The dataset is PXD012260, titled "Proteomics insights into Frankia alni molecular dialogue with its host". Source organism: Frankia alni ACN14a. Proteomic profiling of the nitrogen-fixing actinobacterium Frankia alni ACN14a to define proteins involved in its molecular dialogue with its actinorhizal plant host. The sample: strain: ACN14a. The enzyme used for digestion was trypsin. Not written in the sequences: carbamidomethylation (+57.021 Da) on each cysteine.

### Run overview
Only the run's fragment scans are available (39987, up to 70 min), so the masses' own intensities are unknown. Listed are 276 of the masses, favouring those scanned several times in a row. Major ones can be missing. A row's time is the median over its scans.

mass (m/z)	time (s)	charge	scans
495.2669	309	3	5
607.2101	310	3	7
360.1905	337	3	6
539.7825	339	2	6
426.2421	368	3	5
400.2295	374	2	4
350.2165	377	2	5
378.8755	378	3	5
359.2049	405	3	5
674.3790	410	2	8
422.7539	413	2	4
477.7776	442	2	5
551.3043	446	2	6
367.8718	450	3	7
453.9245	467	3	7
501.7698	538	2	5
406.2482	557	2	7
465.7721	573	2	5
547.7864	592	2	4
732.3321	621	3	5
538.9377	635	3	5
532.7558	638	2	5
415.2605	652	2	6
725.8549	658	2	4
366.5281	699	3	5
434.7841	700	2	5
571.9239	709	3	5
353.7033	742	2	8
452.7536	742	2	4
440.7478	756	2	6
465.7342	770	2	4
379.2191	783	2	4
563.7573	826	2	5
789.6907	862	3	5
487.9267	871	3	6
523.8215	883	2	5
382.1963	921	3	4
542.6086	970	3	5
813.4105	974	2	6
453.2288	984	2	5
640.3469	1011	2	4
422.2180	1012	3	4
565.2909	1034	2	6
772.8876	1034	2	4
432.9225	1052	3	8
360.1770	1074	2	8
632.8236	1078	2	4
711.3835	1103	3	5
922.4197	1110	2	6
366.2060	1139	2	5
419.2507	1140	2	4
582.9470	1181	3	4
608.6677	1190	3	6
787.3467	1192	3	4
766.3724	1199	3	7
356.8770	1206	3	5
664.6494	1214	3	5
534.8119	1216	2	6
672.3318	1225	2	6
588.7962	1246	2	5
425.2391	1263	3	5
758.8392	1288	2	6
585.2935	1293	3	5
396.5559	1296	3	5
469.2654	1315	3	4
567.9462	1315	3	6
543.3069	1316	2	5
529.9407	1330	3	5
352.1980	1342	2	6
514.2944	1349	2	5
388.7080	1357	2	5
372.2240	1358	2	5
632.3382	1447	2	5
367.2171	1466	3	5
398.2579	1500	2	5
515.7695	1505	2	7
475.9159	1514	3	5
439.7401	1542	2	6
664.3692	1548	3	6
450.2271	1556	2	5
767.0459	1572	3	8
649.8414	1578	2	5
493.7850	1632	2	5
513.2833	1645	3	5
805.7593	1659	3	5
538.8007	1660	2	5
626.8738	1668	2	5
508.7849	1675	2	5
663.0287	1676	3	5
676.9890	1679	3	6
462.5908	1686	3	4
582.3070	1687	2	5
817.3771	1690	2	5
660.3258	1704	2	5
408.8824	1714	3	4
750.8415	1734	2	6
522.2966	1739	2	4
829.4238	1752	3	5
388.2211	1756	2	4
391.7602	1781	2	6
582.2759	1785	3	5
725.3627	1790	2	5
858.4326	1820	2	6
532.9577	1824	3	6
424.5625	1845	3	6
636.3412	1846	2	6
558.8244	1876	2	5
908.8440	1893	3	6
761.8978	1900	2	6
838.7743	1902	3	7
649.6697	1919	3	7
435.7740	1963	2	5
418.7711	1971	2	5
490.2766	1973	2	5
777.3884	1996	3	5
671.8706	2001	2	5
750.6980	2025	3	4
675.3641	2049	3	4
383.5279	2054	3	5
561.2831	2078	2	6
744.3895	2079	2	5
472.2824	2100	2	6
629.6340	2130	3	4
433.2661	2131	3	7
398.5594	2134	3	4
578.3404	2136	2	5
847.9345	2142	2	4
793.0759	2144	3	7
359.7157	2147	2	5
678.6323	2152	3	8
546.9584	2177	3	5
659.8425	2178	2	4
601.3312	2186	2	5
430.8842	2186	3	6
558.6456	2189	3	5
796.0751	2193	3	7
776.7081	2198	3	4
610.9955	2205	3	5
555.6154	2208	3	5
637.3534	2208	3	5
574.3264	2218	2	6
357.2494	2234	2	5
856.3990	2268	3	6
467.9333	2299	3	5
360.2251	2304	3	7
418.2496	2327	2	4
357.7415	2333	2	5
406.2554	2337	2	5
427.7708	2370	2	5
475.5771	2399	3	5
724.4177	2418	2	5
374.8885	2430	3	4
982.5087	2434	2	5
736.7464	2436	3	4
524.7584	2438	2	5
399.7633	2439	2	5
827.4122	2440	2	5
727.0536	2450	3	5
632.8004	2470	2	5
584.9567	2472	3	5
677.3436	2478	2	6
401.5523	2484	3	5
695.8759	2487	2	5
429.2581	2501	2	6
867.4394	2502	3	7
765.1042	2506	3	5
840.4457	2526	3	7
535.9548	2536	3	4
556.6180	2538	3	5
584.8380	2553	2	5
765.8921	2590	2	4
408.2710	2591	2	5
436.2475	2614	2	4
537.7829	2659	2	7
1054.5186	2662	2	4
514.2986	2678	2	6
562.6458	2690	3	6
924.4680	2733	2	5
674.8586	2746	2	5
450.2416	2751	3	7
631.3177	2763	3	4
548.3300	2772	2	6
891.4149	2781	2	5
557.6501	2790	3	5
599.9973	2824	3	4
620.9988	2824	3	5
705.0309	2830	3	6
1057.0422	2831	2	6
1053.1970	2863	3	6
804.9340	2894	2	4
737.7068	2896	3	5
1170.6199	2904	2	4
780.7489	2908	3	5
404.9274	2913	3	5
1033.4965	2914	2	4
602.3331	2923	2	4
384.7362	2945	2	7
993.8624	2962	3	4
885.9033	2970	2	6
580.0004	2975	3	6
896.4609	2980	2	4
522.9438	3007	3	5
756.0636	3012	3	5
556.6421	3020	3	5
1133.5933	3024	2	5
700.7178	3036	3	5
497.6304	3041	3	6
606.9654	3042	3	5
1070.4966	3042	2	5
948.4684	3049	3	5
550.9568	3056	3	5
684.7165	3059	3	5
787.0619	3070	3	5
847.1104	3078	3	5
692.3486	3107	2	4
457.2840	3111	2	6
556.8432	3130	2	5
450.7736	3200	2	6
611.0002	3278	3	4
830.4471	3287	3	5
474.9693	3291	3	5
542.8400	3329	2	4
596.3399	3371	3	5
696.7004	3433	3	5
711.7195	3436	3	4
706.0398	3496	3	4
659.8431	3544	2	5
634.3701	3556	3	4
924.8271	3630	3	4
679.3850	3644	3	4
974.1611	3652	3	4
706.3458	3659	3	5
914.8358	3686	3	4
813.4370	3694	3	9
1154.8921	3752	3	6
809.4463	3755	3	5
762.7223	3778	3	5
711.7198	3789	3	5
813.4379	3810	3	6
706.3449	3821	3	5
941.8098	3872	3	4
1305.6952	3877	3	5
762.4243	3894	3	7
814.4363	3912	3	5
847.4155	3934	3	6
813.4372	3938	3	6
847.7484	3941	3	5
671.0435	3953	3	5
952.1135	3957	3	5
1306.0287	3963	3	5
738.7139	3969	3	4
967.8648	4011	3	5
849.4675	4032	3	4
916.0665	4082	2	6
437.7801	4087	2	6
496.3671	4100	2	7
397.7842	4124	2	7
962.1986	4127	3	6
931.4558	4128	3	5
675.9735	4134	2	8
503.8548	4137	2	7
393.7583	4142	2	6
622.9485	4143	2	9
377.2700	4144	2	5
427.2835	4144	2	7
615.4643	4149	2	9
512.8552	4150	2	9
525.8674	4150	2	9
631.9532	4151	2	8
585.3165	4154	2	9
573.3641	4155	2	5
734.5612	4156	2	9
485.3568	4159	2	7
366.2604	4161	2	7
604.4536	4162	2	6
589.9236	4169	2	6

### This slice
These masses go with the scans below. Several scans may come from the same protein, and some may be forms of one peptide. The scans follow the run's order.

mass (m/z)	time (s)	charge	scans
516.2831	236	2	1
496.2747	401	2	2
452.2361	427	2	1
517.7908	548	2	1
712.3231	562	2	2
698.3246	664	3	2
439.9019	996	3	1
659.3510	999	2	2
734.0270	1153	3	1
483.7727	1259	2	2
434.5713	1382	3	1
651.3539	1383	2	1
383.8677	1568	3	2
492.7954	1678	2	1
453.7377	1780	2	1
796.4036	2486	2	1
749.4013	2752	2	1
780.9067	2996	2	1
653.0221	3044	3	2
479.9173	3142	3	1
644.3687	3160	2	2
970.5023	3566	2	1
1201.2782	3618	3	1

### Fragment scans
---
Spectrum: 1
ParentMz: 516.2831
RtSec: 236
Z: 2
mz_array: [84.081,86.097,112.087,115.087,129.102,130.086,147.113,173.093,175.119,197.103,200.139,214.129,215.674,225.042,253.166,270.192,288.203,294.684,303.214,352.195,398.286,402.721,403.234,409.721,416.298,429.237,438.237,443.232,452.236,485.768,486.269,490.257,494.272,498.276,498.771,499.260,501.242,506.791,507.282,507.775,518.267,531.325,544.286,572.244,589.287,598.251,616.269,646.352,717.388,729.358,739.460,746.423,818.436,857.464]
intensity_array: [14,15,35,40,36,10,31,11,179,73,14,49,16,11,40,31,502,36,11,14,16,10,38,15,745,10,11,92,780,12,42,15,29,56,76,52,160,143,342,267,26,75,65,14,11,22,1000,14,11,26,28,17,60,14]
Identified fragments: 147.113 y1 +K, 303.214 y2 +R, 416.298 y3 +I, 531.325 y4 +D, 646.352 y5 +D, 717.388 y6 +A, 818.436 y7 +T, 409.721 y7++, 214.129 b2 +GR, 501.242 b5 +TAD, 616.269 b6 +D, 729.358 b7 +I, 443.232 b8++ +R, 129.102 y1-H2O, 130.086 y1-NH3, 398.286 y3-H2O, 197.103 b2-NH3, 507.282 prec-H2O++, 507.775 prec-NH3++, 173.093 TA internal, 270.192 IR internal, 84.081 imm K-NH3, 86.097 imm L/I, 112.087 imm R-NH3
Possible sequences: {"GRTADDIRK": 0.99}

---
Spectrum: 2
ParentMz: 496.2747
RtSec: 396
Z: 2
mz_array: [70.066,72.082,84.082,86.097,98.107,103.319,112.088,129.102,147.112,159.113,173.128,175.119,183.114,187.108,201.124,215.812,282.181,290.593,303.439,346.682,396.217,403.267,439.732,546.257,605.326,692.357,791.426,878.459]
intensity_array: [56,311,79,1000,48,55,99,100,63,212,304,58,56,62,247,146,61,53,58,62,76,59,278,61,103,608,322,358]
Identified fragments: 147.112 y1 +K, 403.267 y3 +KQ, 605.326 y5 +SD, 692.357 y6 +S, 346.682 y6++, 791.426 y7 +V, 396.217 y7++, 878.459 y8 +S, 439.732 y8++, 201.124 b2 +IS, 129.102 y1-H2O, 183.114 b2-H2O, 282.181 b3-H2O, 173.128 a2, 159.113 SV-CO internal, 187.108 SV internal, 72.082 imm V, 84.082 imm K-NH3, 86.097 imm L/I
Possible sequences: {"ISVSSDKQK": 0.99}

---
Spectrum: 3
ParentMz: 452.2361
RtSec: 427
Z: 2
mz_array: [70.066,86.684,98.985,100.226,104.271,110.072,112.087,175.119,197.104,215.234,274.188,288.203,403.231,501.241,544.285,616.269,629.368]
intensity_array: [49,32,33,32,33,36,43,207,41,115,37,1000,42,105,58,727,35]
Relative to scan 1, the neutral mass is about 128.09 Da lighter. Recurring here: scan 1's b5 and b6. Moved by the same mass: scan 1's y2 to 175.119 (y1 here), y3 to 288.203 (y2 here), y4 to 403.231 (y3 here).
Identified fragments: 175.119 y1 +R, 288.203 y2 +I, 403.231 y3 +D, 501.241 b5, 616.269 b6 +D, 197.104 b2-NH3, 112.087 imm R-NH3
Possible sequences: {"GRTADDIR": 0.90}

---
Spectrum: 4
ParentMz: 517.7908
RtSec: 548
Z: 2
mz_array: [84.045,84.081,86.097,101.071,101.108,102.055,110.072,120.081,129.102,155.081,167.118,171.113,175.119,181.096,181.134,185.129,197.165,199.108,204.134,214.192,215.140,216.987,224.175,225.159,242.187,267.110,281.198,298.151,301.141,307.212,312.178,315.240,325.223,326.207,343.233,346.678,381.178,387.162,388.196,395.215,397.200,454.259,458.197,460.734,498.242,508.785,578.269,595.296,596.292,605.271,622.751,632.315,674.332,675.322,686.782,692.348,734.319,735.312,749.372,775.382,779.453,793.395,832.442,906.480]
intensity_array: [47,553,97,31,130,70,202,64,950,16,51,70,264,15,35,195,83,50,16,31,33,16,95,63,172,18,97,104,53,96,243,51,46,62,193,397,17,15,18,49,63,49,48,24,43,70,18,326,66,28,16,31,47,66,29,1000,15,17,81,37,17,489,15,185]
Identified fragments: 175.119 y1 +R, 312.178 y2 +H, 498.242 y4 +GE, 595.296 y5 +P, 298.151 y5++, 692.348 y6 +P, 346.678 y6++, 793.395 y7 +T, 397.200 y7++, 906.480 y8 +L, 242.187 b2 +KL, 343.233 b3 +T, 578.269 y5-NH3, 674.332 y6-H2O, 675.322 y6-NH3, 775.382 y7-H2O, 388.196 y7-H2O++, 224.175 b2-H2O, 225.159 b2-NH3, 325.223 b3-H2O, 326.207 b3-NH3, 101.108 a1, 214.192 a2, 315.240 a3, 508.785 prec-H2O++, 155.081 PG internal, 171.113 TP-CO internal, 181.096 TP-H2O internal, 199.108 TP internal, 215.140 LT internal, 267.110 EH internal, 381.178 PPGE internal, 84.045 imm E-H2O, 84.081 imm K-NH3, 86.097 imm L/I, 102.055 imm E, 110.072 imm H
Possible sequences: {"KLTPPGEHR": 0.99}

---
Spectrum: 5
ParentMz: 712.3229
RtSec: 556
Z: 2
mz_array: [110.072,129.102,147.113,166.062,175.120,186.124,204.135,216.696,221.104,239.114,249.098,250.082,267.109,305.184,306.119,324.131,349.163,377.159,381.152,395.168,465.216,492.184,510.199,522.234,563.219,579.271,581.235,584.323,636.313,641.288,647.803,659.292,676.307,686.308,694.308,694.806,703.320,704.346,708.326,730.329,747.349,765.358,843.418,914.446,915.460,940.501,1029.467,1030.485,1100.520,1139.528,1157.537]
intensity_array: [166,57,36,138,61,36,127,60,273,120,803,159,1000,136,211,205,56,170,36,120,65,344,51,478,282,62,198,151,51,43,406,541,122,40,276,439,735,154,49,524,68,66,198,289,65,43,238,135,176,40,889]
Identified fragments: 147.113 y1 +K, 204.135 y2 +G, 305.184 y3 +T, 465.216 y4 +C, 522.234 y5 +G, 659.292 y6 +H, 730.329 y7 +A, 843.418 y8 +I, 914.446 y9 +A, 1029.467 y10 +D, 1100.520 y11 +A, 1157.537 y12 +G, 579.271 y12++, 647.803 y13++ +H, 267.109 b2 +EH, 324.131 b3 +G, 395.168 b4 +A, 510.199 b5 +D, 581.235 b6 +A, 694.308 b7 +I, 765.358 b8 +A, 129.102 y1-H2O, 186.124 y2-H2O, 641.288 y6-H2O, 1139.528 y12-H2O, 249.098 b2-H2O, 306.119 b3-H2O, 377.159 b4-H2O, 492.184 b5-H2O, 563.219 b6-H2O, 676.307 b7-H2O, 747.349 b8-H2O, 239.114 a2, 703.320 prec-H2O++, 381.152 HGAD internal, 110.072 imm H
Possible sequences: {"EHGADAIAHGCTGK": 0.99}

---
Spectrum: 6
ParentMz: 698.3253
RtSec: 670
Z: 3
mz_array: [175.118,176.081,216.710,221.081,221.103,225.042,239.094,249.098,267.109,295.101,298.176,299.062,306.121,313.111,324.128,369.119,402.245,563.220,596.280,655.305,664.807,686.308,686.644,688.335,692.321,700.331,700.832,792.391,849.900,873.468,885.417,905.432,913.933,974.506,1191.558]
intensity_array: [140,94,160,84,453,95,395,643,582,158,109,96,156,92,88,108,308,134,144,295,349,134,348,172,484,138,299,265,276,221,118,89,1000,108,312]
Compared with scan 5, the neutral mass is about 669.32 Da heavier. Recurring here: that scan's b2 and b3. Moved by the same mass, divided by the ion's charge: scan 5's y2 to 873.468 (y8 here), y3 to 974.506 (y9 here), y5 to 1191.558 (y11 here), y12++ to 913.933 (y18++ here).
Identified fragments: 175.118 y1 +R, 402.245 y3 +QV, 688.335 y6 +GND, 873.468 y8 +GK, 974.506 y9 +T, 1191.558 y11 +GC, 596.280 y11++, 664.807 y12++ +H, 700.331 y13++ +A, 792.391 y15++ +AI, 849.900 y16++ +D, 885.417 y17++ +A, 913.933 y18++ +G, 655.305 y19+++ +H, 267.109 b2 +EH, 324.128 b3 +G, 905.432 y18-NH3++, 249.098 b2-H2O, 306.121 b3-H2O, 563.220 b6-H2O, 692.321 prec-H2O+++
Possible sequences: {"EHGADAIAHGCTGKGNDQVR": 0.99}

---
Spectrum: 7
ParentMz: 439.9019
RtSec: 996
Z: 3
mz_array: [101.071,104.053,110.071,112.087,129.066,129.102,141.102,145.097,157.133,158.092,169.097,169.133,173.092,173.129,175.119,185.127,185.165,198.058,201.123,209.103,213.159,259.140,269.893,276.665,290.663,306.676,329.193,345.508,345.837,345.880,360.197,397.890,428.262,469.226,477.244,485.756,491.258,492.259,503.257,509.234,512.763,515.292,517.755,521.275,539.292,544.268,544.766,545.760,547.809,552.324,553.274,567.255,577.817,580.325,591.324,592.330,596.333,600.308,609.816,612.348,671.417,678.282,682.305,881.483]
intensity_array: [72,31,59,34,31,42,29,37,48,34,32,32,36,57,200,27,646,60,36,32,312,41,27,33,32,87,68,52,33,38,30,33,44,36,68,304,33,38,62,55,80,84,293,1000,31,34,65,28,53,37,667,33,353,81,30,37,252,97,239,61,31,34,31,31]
Identified fragments: 175.119 y1 +R, 567.255 y5, 469.226 y8++ +VRD, 517.755 y9++ +P, 345.508 y9+++, 553.274 y10++ +A, 609.816 y11++ +L, 213.159 b2 +VL, 158.092 y1-NH3, 259.140 y2-NH3, 503.257 y5-CH4SO, 485.756 y9-CH4SO++, 521.275 y10-CH4SO++, 544.268 y10-H2O++, 544.766 y10-NH3++, 577.817 y11-CH4SO++, 512.763 b10-H2O++, 185.165 a2, 141.102 AP-CO internal, 157.133 LA-CO internal, 169.097 AP internal, 185.127 LA internal, 104.053 imm M, 112.087 imm R-NH3
Possible sequences: {"VLAPVRDSGM[Oxidation]TR": 0.99}

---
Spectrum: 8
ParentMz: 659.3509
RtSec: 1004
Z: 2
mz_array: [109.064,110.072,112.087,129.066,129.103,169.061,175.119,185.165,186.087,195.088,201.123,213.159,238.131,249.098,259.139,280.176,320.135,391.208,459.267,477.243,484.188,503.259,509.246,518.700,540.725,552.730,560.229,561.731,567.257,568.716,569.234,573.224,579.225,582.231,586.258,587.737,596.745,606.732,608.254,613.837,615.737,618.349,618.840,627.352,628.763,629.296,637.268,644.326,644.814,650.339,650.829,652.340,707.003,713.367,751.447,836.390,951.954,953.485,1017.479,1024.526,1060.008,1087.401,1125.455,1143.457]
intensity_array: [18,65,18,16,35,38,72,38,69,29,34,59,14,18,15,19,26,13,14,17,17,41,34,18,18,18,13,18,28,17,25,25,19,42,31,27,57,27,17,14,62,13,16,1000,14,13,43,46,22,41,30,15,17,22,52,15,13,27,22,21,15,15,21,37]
Same neutral mass as scan 7, at another charge and at about the same time. Recurring here: scan 7's b2, y1 and y5.
Identified fragments: 175.119 y1 +R, 567.257 y5, 213.159 b2 +VL, 751.447 b7, 259.139 y2-NH3, 503.259 y5-CH4SO, 1017.479 y9-NH3, 509.246 y9-NH3++, 1024.526 b10-H2O, 185.165 a2, 627.352 prec-CH4SO++, 650.339 prec-H2O++, 650.829 prec-NH3++, 112.087 imm R-NH3
Possible sequences: {"VLAPVRDSGM[Oxidation]TR": 0.90}

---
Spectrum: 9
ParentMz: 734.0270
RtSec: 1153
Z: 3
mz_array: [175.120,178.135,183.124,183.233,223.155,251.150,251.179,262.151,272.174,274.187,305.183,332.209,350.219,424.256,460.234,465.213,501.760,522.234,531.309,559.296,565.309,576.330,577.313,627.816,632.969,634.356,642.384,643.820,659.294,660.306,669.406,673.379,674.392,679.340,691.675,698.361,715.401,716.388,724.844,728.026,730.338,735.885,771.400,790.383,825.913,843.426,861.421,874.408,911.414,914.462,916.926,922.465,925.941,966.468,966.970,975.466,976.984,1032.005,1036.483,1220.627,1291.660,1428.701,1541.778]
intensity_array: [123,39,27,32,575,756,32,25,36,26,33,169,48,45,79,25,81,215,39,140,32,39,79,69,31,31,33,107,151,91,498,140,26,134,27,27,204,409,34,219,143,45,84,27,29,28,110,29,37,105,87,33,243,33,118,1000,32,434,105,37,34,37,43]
Compared with scan 5, this peptide measures about 776.43 Da heavier. The peaks in common include scan 5's y3, y4, y5, y6, y7, y8 and y9. Shifted by that mass: that scan's b8 to 1541.778 (b15 here).
Identified fragments: 305.183 y3 +TGK, 465.213 y4 +C, 522.234 y5 +G, 659.294 y6 +H, 730.338 y7 +A, 843.426 y8 +I, 914.462 y9 +A, 790.383 y15++, 825.913 y16++ +A, 861.421 y17++ +A, 925.941 y18++ +E, 975.466 y19++ +V, 1032.005 y20++ +L, 251.150 b2 +HL, 350.219 b3 +V, 643.820 b12++, 679.340 b13++ +A, 735.885 b14++ +I, 1541.778 b15 +A, 771.400 b15++, 916.926 y18-H2O++, 966.468 y19-H2O++, 966.970 y19-NH3++, 332.209 b3-H2O, 223.155 a2, 728.026 prec-H2O+++
Possible sequences: {"HLVEAAREHGADAIAHGCTGK": 0.99}

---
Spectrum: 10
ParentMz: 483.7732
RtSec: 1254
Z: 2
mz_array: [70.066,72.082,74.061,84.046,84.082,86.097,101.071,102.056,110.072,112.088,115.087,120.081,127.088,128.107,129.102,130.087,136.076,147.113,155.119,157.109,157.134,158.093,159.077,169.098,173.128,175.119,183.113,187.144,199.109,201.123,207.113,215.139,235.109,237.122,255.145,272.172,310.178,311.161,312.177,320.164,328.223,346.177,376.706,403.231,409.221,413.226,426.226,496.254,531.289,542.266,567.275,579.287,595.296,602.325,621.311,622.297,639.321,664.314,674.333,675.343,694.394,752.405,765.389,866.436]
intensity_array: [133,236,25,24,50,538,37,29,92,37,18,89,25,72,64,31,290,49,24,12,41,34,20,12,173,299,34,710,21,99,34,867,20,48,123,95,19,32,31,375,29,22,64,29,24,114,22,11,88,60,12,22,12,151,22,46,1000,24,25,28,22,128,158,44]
Identified fragments: 175.119 y1 +R, 312.177 y2 +H, 413.226 y3 +T, 542.266 y4 +E, 639.321 y5 +P, 320.164 y5++, 752.405 y6 +I, 376.706 y6++, 215.139 b2 +TL, 328.223 b3 +I, 157.109 y1-H2O, 158.093 y1-NH3, 621.311 y5-H2O, 622.297 y5-NH3, 311.161 y5-H2O++, 74.061 a1, 187.144 a2, 70.066 imm P, 84.046 imm E-H2O, 86.097 imm L/I, 102.056 imm E, 110.072 imm H, 112.088 imm R-NH3
Possible sequences: {"TLIPETHR": 0.99}
Probable co-eluting peptide: VTYAQVER, 2+, precursor 483.26. Ions: 201.123 b2, 403.231 y3, 531.289 y4, 602.325 y5, 765.389 y6, 866.436 y7

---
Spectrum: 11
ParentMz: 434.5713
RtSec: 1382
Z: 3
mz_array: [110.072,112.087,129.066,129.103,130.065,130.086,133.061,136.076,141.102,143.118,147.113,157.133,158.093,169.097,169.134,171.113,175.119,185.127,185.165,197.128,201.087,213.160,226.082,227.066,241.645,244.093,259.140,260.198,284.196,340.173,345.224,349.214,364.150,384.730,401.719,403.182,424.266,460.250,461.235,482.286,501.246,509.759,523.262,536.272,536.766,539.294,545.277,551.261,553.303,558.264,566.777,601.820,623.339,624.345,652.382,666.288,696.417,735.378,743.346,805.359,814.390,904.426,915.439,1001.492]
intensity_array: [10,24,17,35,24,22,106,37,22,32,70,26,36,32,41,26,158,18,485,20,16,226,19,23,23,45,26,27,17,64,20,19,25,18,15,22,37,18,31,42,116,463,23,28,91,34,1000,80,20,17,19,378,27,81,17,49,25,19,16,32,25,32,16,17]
Relative to scan 7, the neutral mass is about 15.99 Da lighter. The peaks in common include scan 7's b2 and y1. Shifted by that mass, divided by the ion's charge: that scan's y5 to 551.261, y8++ to 461.235, y9++ to 509.759, y9+++ to 340.173, y10++ to 545.277.
Identified fragments: 175.119 y1 +R, 551.261 y5, 666.288 y6 +D, 461.235 y8++ +VR, 509.759 y9++ +P, 340.173 y9+++, 545.277 y10++ +A, 601.820 y11++ +L, 213.160 b2 +VL, 284.196 b3 +A, 158.093 y1-NH3, 259.140 y2-NH3, 805.359 y7-NH3, 403.182 y7-NH3++, 904.426 y8-NH3, 1001.492 y9-NH3, 501.246 y9-NH3++, 536.272 y10-H2O++, 536.766 y10-NH3++, 185.165 a2, 141.102 AP-CO internal, 157.133 LA-CO internal, 169.097 AP internal, 169.134 PV-CO internal, 185.127 LA internal, 197.128 PV internal, 424.266 APVR internal, 112.087 imm R-NH3
Possible sequences: {"VLAPVRDSGMTR": 0.99}

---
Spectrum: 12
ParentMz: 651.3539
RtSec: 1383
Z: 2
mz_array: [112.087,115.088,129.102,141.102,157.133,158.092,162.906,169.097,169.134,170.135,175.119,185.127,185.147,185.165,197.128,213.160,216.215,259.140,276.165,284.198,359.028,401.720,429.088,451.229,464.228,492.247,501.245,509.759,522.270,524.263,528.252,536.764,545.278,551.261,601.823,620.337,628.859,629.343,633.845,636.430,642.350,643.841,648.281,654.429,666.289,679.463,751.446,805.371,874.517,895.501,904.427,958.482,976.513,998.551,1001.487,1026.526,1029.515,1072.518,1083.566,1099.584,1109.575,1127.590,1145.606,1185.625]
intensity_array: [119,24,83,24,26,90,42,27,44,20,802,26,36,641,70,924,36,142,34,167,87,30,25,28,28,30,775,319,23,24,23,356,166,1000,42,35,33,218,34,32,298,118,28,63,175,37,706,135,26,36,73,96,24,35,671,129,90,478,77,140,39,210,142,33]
Same neutral mass as scan 11, in a different charge state and at about the same time. The peaks in common include scan 11's b2, b3, y1, y5, y6, y9++, y10++ and y11++.
Identified fragments: 175.119 y1 +R, 276.165 y2 +T, 464.228 y4 +GM, 551.261 y5 +S, 666.289 y6 +D, 509.759 y9++ +PVR, 545.278 y10++ +A, 601.823 y11++ +L, 213.160 b2 +VL, 284.198 b3 +A, 751.446 b7, 895.501 b9 +SG, 1127.590 b11 +MT, 158.092 y1-NH3, 259.140 y2-NH3, 648.281 y6-H2O, 805.371 y7-NH3, 904.427 y8-NH3, 1001.487 y9-NH3, 501.245 y9-NH3++, 1072.518 y10-NH3, 536.764 y10-NH3++, 1109.575 b11-H2O, 185.165 a2, 642.350 prec-H2O++, 141.102 AP-CO internal, 157.133 LA-CO internal, 169.097 AP internal, 169.134 PV-CO internal, 185.127 LA internal, 197.128 PV internal, 112.087 imm R-NH3
Possible sequences: {"VLAPVRDSGMTR": 0.99}

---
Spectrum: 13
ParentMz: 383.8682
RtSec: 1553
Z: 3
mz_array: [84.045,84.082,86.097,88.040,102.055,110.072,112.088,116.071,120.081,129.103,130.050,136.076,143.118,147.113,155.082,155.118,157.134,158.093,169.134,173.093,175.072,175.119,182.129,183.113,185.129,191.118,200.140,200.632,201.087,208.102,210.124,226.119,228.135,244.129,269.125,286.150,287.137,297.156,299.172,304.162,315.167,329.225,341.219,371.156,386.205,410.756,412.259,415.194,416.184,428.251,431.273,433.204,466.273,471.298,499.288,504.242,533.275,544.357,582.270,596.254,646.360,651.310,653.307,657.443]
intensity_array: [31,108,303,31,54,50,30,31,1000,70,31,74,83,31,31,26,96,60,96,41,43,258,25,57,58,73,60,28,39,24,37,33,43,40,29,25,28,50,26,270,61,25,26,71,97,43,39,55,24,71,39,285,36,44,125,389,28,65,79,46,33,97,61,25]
Identified fragments: 175.119 y1 +R, 304.162 y2 +E, 433.204 y3 +E, 504.242 y4 +A, 651.310 y5 +F, 244.129 b2 +DK, 315.167 b3 +A, 428.251 b4 +I, 499.288 b5 +A, 646.360 b6 +F, 158.093 y1-NH3, 286.150 y2-H2O, 287.137 y2-NH3, 415.194 y3-H2O, 208.102 y3-H2O++, 226.119 b2-H2O, 297.156 b3-H2O, 88.040 a1, 157.134 AI-CO internal, 173.093 AE-CO internal, 185.129 AI internal, 200.140 KA internal, 201.087 AE internal, 84.045 imm E-H2O, 84.082 imm K-NH3, 86.097 imm L/I, 102.055 imm E, 112.088 imm R-NH3, 120.081 imm F
Possible sequences: {"DKAIAFAEER": 0.99}

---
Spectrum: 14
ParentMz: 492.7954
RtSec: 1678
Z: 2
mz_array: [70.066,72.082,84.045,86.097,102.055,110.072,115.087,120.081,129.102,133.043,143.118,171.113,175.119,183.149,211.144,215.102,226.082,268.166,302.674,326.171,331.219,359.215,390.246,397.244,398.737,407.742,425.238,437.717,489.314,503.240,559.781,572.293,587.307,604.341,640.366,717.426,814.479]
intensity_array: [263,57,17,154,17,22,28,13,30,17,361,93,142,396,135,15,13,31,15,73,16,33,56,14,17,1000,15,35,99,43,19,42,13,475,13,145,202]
Identified fragments: 175.119 y1 +R, 390.246 y3 +SK, 489.314 y4 +V, 604.341 y5 +D, 302.674 y5++, 717.426 y6 +I, 359.215 y6++, 814.479 y7 +P, 407.742 y7++, 171.113 b2 +GL, 268.166 b3 +P, 398.737 y7-H2O++, 143.118 a2, 183.149 LP-CO internal, 211.144 LP internal, 215.102 DV internal, 326.171 PID internal, 425.238 PIDV internal, 640.366 PIDVSK internal, 70.066 imm P, 72.082 imm V, 86.097 imm L/I
Possible sequences: {"GLPIDVSKR": 0.99}

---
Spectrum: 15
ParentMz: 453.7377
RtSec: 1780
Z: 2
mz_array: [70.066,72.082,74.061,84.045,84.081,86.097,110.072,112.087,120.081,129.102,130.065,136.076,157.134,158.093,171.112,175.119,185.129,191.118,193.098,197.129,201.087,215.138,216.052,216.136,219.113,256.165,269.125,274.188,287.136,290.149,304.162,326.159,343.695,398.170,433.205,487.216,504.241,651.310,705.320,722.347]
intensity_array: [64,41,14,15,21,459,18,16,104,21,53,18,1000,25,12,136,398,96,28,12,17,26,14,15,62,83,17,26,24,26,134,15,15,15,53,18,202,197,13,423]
Relative to scan 13, this peptide measures about 243.12 Da lighter. The peaks in common include that scan's y1, y2, y3, y4 and y5. Moved by the same mass: scan 13's b4 to 185.129 (b2 here), b5 to 256.165 (b3 here).
Identified fragments: 175.119 y1 +R, 304.162 y2 +E, 433.205 y3 +E, 504.241 y4 +A, 651.310 y5 +F, 326.159 y5++, 722.347 y6 +A, 185.129 b2 +AI, 256.165 b3 +A, 158.093 y1-NH3, 287.136 y2-NH3, 487.216 y4-NH3, 705.320 y6-NH3, 157.134 a2, 191.118 AF-CO internal, 201.087 AE internal, 219.113 AF internal, 290.149 AFA internal, 84.045 imm E-H2O, 86.097 imm L/I, 112.087 imm R-NH3, 120.081 imm F
Possible sequences: {"AIAFAEER": 0.99}

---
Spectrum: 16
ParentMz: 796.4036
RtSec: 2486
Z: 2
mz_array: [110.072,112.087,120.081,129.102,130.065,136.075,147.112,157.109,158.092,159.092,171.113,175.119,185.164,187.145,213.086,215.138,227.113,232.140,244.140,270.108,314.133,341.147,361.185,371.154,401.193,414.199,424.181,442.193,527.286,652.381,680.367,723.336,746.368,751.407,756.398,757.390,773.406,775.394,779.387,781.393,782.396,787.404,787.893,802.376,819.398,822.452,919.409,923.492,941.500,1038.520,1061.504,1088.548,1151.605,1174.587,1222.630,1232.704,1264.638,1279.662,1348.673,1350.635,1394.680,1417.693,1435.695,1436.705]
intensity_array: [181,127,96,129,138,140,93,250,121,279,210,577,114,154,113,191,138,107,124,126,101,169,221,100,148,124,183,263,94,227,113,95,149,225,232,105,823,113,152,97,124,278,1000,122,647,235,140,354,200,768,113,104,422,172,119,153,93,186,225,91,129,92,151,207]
Identified fragments: 175.119 y1 +R, 232.140 y2 +G, 773.406 y6, 1088.548 y9 +SID, 1348.673 y11 +PY, 1435.695 y12 +S, 244.140 b2 +RS, 819.398 b7, 1061.504 b9 +QN, 1174.587 b10 +L, 1417.693 b12 +WG, 157.109 y1-H2O, 158.092 y1-NH3, 401.193 y3-NH3, 227.113 b2-NH3, 802.376 b7-NH3, 787.404 prec-H2O++, 787.893 prec-NH3++, 112.087 imm R-NH3, 136.075 imm Y, 159.092 imm W, 1436.705 y12 13C
Possible sequences: {"RSPYSIDQNLWGR": 0.99}

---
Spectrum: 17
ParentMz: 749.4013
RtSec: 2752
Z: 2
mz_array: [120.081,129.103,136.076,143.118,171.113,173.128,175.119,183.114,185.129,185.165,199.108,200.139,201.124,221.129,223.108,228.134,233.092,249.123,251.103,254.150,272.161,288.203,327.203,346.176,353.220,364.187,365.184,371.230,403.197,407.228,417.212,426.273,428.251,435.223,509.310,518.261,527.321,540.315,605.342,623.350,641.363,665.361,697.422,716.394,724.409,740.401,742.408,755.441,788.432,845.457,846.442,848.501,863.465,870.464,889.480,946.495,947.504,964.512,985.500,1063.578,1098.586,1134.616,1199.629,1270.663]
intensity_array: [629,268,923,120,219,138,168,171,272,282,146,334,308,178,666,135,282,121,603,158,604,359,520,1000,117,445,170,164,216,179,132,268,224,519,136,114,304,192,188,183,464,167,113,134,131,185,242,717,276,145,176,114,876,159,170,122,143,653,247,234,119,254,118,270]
Identified fragments: 223.108 y2 +FG, 665.361 y6, 863.465 y8 +PT, 964.512 y9 +T, 1063.578 y10 +V, 1134.616 y11 +A, 251.103 b2 +YS, 364.187 b3 +I, 435.223 b4 +A, 845.457 y8-H2O, 846.442 y8-NH3, 946.495 y9-H2O, 233.092 b2-H2O, 346.176 b3-H2O, 417.212 b4-H2O, 407.228 a4, 740.401 prec-H2O++, 143.118 AV-CO internal, 171.113 AV internal, 173.128 SI-CO internal, 183.114 SI-H2O internal, 185.129 IA internal, 199.108 TP internal, 201.124 SI internal, 221.129 TF-CO internal, 249.123 TF internal, 254.150 SIA-H2O internal, 272.161 SIA internal, 327.203 PTK internal, 371.230 SIAV internal, 426.273 PTKV internal, 428.251 TPTK internal, 540.315 PTKVN internal, 641.363 PTKVNT internal, 120.081 imm F, 136.076 imm Y, 947.504 y9-H2O 13C
Possible sequences: {"YSIAVTPTKVNTFG": 0.99}

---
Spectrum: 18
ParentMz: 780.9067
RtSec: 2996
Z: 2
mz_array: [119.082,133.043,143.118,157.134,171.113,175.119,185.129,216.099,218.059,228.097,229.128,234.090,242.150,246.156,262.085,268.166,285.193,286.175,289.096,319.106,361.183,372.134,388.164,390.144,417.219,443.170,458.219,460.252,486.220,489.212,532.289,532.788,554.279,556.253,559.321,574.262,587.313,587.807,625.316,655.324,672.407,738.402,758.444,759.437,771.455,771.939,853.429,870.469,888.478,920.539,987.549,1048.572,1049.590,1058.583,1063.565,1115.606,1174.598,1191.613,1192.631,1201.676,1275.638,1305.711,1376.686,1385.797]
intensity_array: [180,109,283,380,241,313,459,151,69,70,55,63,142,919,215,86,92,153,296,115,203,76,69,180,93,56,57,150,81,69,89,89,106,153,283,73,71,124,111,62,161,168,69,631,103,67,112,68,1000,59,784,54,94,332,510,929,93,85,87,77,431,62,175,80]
Identified fragments: 175.119 y1 +R, 246.156 y2 +A, 361.183 y3 +D, 460.252 y4 +V, 559.321 y5 +V, 672.407 y6 +I, 759.437 y7 +S, 888.478 y8 +E, 987.549 y9 +V, 1058.583 y10 +A, 1115.606 y11 +G, 1275.638 y12 +C, 1376.686 y13 +T, 185.129 b2 +AL, 286.175 b3 +T, 574.262 b6 +CGA, 229.128 y2-NH3, 870.469 y8-H2O, 268.166 b3-H2O, 556.253 b6-H2O, 655.324 b7-H2O, 157.134 a2, 218.059 CG internal, 234.090 TC-CO internal, 262.085 TC internal, 289.096 CGA internal, 319.106 TCG internal, 388.164 CGAV internal, 390.144 TCGA internal, 133.043 imm C(cam)
Possible sequences: {"ALTCGAVESIVVDAR": 0.99}
Probable co-eluting peptide: AVTNYDAEGLIQPIDIAHGQGR, 3+, precursor 780.06. Ions: 171.113 b2, 417.219 y4, 554.279 y5, 625.316 y6, 738.402 y7, 853.429 y8, 1063.565 y10

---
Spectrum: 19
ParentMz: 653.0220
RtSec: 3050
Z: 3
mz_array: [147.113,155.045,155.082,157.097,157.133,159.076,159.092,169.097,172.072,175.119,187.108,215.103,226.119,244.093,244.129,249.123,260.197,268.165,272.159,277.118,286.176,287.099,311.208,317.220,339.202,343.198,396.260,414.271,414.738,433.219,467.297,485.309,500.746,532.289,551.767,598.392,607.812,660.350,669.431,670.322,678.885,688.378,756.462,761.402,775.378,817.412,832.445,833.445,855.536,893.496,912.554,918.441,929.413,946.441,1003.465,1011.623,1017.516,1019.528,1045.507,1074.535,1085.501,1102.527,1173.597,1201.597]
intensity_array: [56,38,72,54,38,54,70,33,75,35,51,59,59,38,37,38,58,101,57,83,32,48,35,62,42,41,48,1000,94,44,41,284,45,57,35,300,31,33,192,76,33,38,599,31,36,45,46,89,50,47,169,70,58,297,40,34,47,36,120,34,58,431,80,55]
Identified fragments: 147.113 y1 +K, 260.197 y2 +L, 317.220 y3 +G, 414.271 y4 +P, 485.309 y5 +A, 598.392 y6 +L, 669.431 y7 +A, 756.462 y8 +S, 855.536 y9 +V, 912.554 y10 +G, 1011.623 y11 +V, 893.496 y17++, 172.072 b2 +GN, 287.099 b3 +D, 670.322 b6 +QVR, 946.441 b8 +FE, 1045.507 b9 +V, 1102.527 b10 +G, 551.767 b10++, 1201.597 b11 +V, 396.260 y4-H2O, 155.045 b2-NH3, 929.413 b8-NH3, 1085.501 b10-NH3, 918.441 a8, 1017.516 a9, 1074.535 a10, 1173.597 a11, 155.082 PG internal, 157.097 VG internal, 159.076 SA internal, 169.097 AP internal, 187.108 VS internal, 226.119 APG internal, 244.093 DQ internal, 244.129 GVS internal, 249.123 FE-CO internal, 268.165 PGL internal, 272.159 SAL internal, 277.118 FE internal, 339.202 LAPG internal, 343.198 VGVS internal, 433.219 RFE internal, 532.289 VRFE internal
Possible sequences: {"GNDQVRFEVGVSALAPGLK": 0.99}

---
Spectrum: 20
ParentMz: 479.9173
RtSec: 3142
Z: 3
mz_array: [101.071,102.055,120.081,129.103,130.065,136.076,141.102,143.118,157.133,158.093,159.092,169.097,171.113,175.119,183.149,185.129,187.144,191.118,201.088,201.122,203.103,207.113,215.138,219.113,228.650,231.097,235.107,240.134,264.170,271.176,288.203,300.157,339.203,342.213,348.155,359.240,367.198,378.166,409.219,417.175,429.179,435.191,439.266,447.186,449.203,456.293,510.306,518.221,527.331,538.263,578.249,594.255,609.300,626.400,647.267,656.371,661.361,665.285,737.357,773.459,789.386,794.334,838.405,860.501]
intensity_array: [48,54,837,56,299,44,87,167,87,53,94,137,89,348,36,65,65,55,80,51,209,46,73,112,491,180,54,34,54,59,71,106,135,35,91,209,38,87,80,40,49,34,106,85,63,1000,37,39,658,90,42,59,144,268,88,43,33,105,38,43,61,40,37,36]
Identified fragments: 175.119 y1 +R, 288.203 y2 +I, 359.240 y3 +A, 456.293 y4 +P, 228.650 y4++, 527.331 y5 +A, 264.170 y5++, 626.400 y6 +V, 773.459 y7 +F, 860.501 y8 +S, 231.097 b2 +TE, 378.166 b3 +F, 449.203 b4 +A, 578.249 b5 +E, 665.285 b6 +S, 158.093 y1-NH3, 271.176 y2-NH3, 342.213 y3-NH3, 439.266 y4-NH3, 510.306 y5-NH3, 647.267 b6-H2O, 794.334 b7-H2O, 203.103 a2, 141.102 AP-CO internal, 143.118 VA-CO internal, 157.133 AI-CO internal, 169.097 AP internal, 171.113 VA internal, 185.129 AI internal, 191.118 FA-CO internal, 201.088 AE internal, 207.113 SF-CO internal, 219.113 FA internal, 235.107 SF internal, 240.134 APA internal, 339.203 VAPA internal, 348.155 EFA internal, 435.191 FAES internal, 102.055 imm E, 120.081 imm F
Possible sequences: {"TEFAESFVAPAIR": 0.99}

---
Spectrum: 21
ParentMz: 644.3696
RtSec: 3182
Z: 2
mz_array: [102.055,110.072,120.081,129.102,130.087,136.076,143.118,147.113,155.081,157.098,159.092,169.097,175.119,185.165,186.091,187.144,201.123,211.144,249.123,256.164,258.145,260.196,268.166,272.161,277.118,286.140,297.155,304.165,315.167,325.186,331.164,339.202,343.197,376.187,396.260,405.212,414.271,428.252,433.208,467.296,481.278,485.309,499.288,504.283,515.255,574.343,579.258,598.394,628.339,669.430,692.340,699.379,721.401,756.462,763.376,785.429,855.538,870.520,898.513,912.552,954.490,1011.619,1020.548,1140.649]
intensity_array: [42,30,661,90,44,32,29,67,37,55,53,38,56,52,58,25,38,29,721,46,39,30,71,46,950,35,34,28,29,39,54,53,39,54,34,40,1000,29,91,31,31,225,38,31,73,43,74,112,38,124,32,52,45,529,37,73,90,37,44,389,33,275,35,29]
Against scan 19, the neutral mass is about 669.32 Da lighter. The peaks in common include scan 19's y4, y5, y6, y7, y8, y9, y10 and y11. Shifted by that mass: scan 19's b8 to 277.118 (b2 here), b9 to 376.187 (b3 here), b10 to 433.208 (b4 here).
Identified fragments: 147.113 y1 +K, 260.196 y2 +L, 414.271 y4 +PG, 485.309 y5 +A, 598.394 y6 +L, 669.430 y7 +A, 756.462 y8 +S, 855.538 y9 +V, 912.552 y10 +G, 1011.619 y11 +V, 277.118 b2 +FE, 376.187 b3 +V, 433.208 b4 +G, 129.102 y1-H2O, 130.087 y1-NH3, 396.260 y4-H2O, 249.123 a2, 405.212 a4, 155.081 PG internal, 157.098 VG internal, 169.097 AP internal, 256.164 VGV internal, 258.145 VSA internal, 268.166 PGL internal, 272.161 SAL internal, 286.140 EVG internal, 315.167 GVSA internal, 339.202 LAPG internal, 343.197 VGVS internal, 102.055 imm E, 120.081 imm F
Possible sequences: {"FEVGVSALAPGLK": 0.99}

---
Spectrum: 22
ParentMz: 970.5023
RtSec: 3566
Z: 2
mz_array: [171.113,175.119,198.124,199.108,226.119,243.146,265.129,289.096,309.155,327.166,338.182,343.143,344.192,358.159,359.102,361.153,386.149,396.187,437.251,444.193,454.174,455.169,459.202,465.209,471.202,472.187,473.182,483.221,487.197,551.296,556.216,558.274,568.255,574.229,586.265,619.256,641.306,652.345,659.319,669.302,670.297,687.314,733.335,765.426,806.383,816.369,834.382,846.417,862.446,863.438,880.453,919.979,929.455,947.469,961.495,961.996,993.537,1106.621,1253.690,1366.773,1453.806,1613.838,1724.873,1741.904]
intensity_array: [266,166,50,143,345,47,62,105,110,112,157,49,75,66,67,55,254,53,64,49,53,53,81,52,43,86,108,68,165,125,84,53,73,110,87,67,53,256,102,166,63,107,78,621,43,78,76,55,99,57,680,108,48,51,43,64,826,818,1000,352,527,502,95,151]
Identified fragments: 175.119 y1 +R, 338.182 y2 +Y, 437.251 y3 +V, 551.296 y4 +N, 652.345 y5 +T, 765.426 y6 +I, 880.453 y7 +D, 993.537 y8 +L, 1106.621 y9 +L, 1253.690 y10 +F, 1366.773 y11 +L, 1453.806 y12 +S, 1613.838 y13 +C, 1741.904 y14 +Q, 919.979 y15++ +P, 199.108 b2 +TP, 327.166 b3 +Q, 487.197 b4 +C, 574.229 b5 +S, 687.314 b6 +L, 834.382 b7 +F, 947.469 b8 +L, 862.446 y7-H2O, 1724.873 y14-NH3, 309.155 b3-H2O, 556.216 b5-H2O, 669.302 b6-H2O, 816.369 b7-H2O, 929.455 b8-H2O, 171.113 a2, 459.202 a4, 659.319 a6, 806.383 a7, 961.495 prec-H2O++, 961.996 prec-NH3++, 198.124 PQ-CO internal, 226.119 PQ internal, 289.096 QC internal, 343.143 CSL-H2O internal, 361.153 CSL internal, 386.149 PQC internal, 473.182 PQCS internal, 586.265 PQCSL internal, 733.335 PQCSLF internal
Possible sequences: {"TPQCSLFLLDITNVYR": 0.99}

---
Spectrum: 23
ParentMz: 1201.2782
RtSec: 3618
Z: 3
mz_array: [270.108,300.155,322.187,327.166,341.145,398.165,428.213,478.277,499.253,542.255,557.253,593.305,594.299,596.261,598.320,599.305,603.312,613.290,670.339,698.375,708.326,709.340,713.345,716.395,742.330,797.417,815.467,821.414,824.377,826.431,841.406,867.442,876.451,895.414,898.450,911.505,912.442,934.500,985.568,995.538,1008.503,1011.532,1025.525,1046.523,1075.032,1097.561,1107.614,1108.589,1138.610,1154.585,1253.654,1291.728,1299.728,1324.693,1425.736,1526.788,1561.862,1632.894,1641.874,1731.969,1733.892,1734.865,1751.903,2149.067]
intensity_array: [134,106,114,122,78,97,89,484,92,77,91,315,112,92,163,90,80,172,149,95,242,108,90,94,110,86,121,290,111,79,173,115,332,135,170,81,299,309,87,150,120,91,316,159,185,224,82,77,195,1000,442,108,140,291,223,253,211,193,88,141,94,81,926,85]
Identified fragments: 322.187 y2 +FR, 478.277 y4 +GV, 593.305 y5 +D, 708.326 y6 +D, 821.414 y7 +L, 934.500 y8 +L, 1097.561 y9 +Y, 1154.585 y10 +G, 1253.654 y11 +V, 1324.693 y12 +A, 1425.736 y13 +T, 1526.788 y14 +T, 1751.903 y16 +PQ, 876.451 y16++, 1046.523 y20++, 2149.067 y21 +G, 1075.032 y21++, 300.155 b3 +DLA, 428.213 b4 +Q, 542.255 b5 +N, 613.290 b6 +A, 742.330 b7 +E, 841.406 b8 +V, 912.442 b9 +A, 1025.525 b10 +I, 1138.610 b11 +L, 1733.892 y16-H2O, 1734.865 y16-NH3, 867.442 y16-H2O++, 596.261 b6-NH3, 824.377 b8-NH3, 895.414 b9-NH3, 1008.503 b10-NH3, 270.108 GPD internal, 327.166 PQT internal, 341.145 PDGA internal, 499.253 PQTTA internal, 598.320 PQTTAV internal
Possible sequences: {"DLAQNAEVAILTTLGPDGAPQTTAVGYLLDDGVFR": 0.90}

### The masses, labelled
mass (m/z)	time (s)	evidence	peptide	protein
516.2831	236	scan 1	GRTADDIRK	Pyridoxamine 5'-phosphate oxidase N-terminal domain-containing protein (Q0RHX6)
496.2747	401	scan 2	ISVSSDKQK	Pyridoxamine 5'-phosphate oxidase N-terminal domain-containing protein (Q0RHX6)
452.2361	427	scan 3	GRTADDIR	Pyridoxamine 5'-phosphate oxidase N-terminal domain-containing protein (Q0RHX6)
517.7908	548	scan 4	KLTPPGEHR	Pyridoxamine 5'-phosphate oxidase N-terminal domain-containing protein (Q0RHX6)
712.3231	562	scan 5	EHGADAIAHGCTGK	argG
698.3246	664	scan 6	EHGADAIAHGCTGKGNDQVR	argG
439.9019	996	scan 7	VLAPVRDSGM[Oxidation]TR	argG
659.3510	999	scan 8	VLAPVRDSGM[Oxidation]TR	argG
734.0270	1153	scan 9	HLVEAAREHGADAIAHGCTGK	argG
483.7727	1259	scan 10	TLIPETHR	Pyridoxamine 5'-phosphate oxidase N-terminal domain-containing protein (Q0RHX6)
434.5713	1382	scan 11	VLAPVRDSGMTR	argG
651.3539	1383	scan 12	VLAPVRDSGMTR	argG
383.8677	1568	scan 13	DKAIAFAEER	argG
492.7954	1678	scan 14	GLPIDVSKR	argG
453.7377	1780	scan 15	AIAFAEER	argG
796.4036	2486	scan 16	RSPYSIDQNLWGR	argG
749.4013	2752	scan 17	YSIAVTPTKVNTFG	Pyridoxamine 5'-phosphate oxidase N-terminal domain-containing protein (Q0RHX6)
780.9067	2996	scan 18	ALTCGAVESIVVDAR	argG
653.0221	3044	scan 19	GNDQVRFEVGVSALAPGLK	argG
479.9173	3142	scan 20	TEFAESFVAPAIR	argG
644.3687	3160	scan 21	FEVGVSALAPGLK	argG
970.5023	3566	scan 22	TPQCSLFLLDITNVYR	Pyridoxamine 5'-phosphate oxidase N-terminal domain-containing protein (Q0RHX6)
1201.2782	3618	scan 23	DLAQNAEVAILTTLGPDGAPQTTAVGYLLDDGVFR	Pyridoxamine 5'-phosphate oxidase N-terminal domain-containing protein (Q0RHX6)

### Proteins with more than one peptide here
- Scans 1, 2, 3, 4, 10, 17, 22 and 23: 8 peptides of Pyridoxamine 5'-phosphate oxidase N-terminal domain-containing protein (FRAAL4255, Q0RHX6). These scans cover residues 2-53, 60-75 and 102-132 of its 132 residues.
- Scans 5, 6, 7, 8, 9, 11, 12, 13, 14, 15, 16, 18, 19, 20 and 21: 12 peptides of Argininosuccinate synthase (argG, Q0RFB2). These scans cover residues 51-78 and 101-183 of its 400 residues.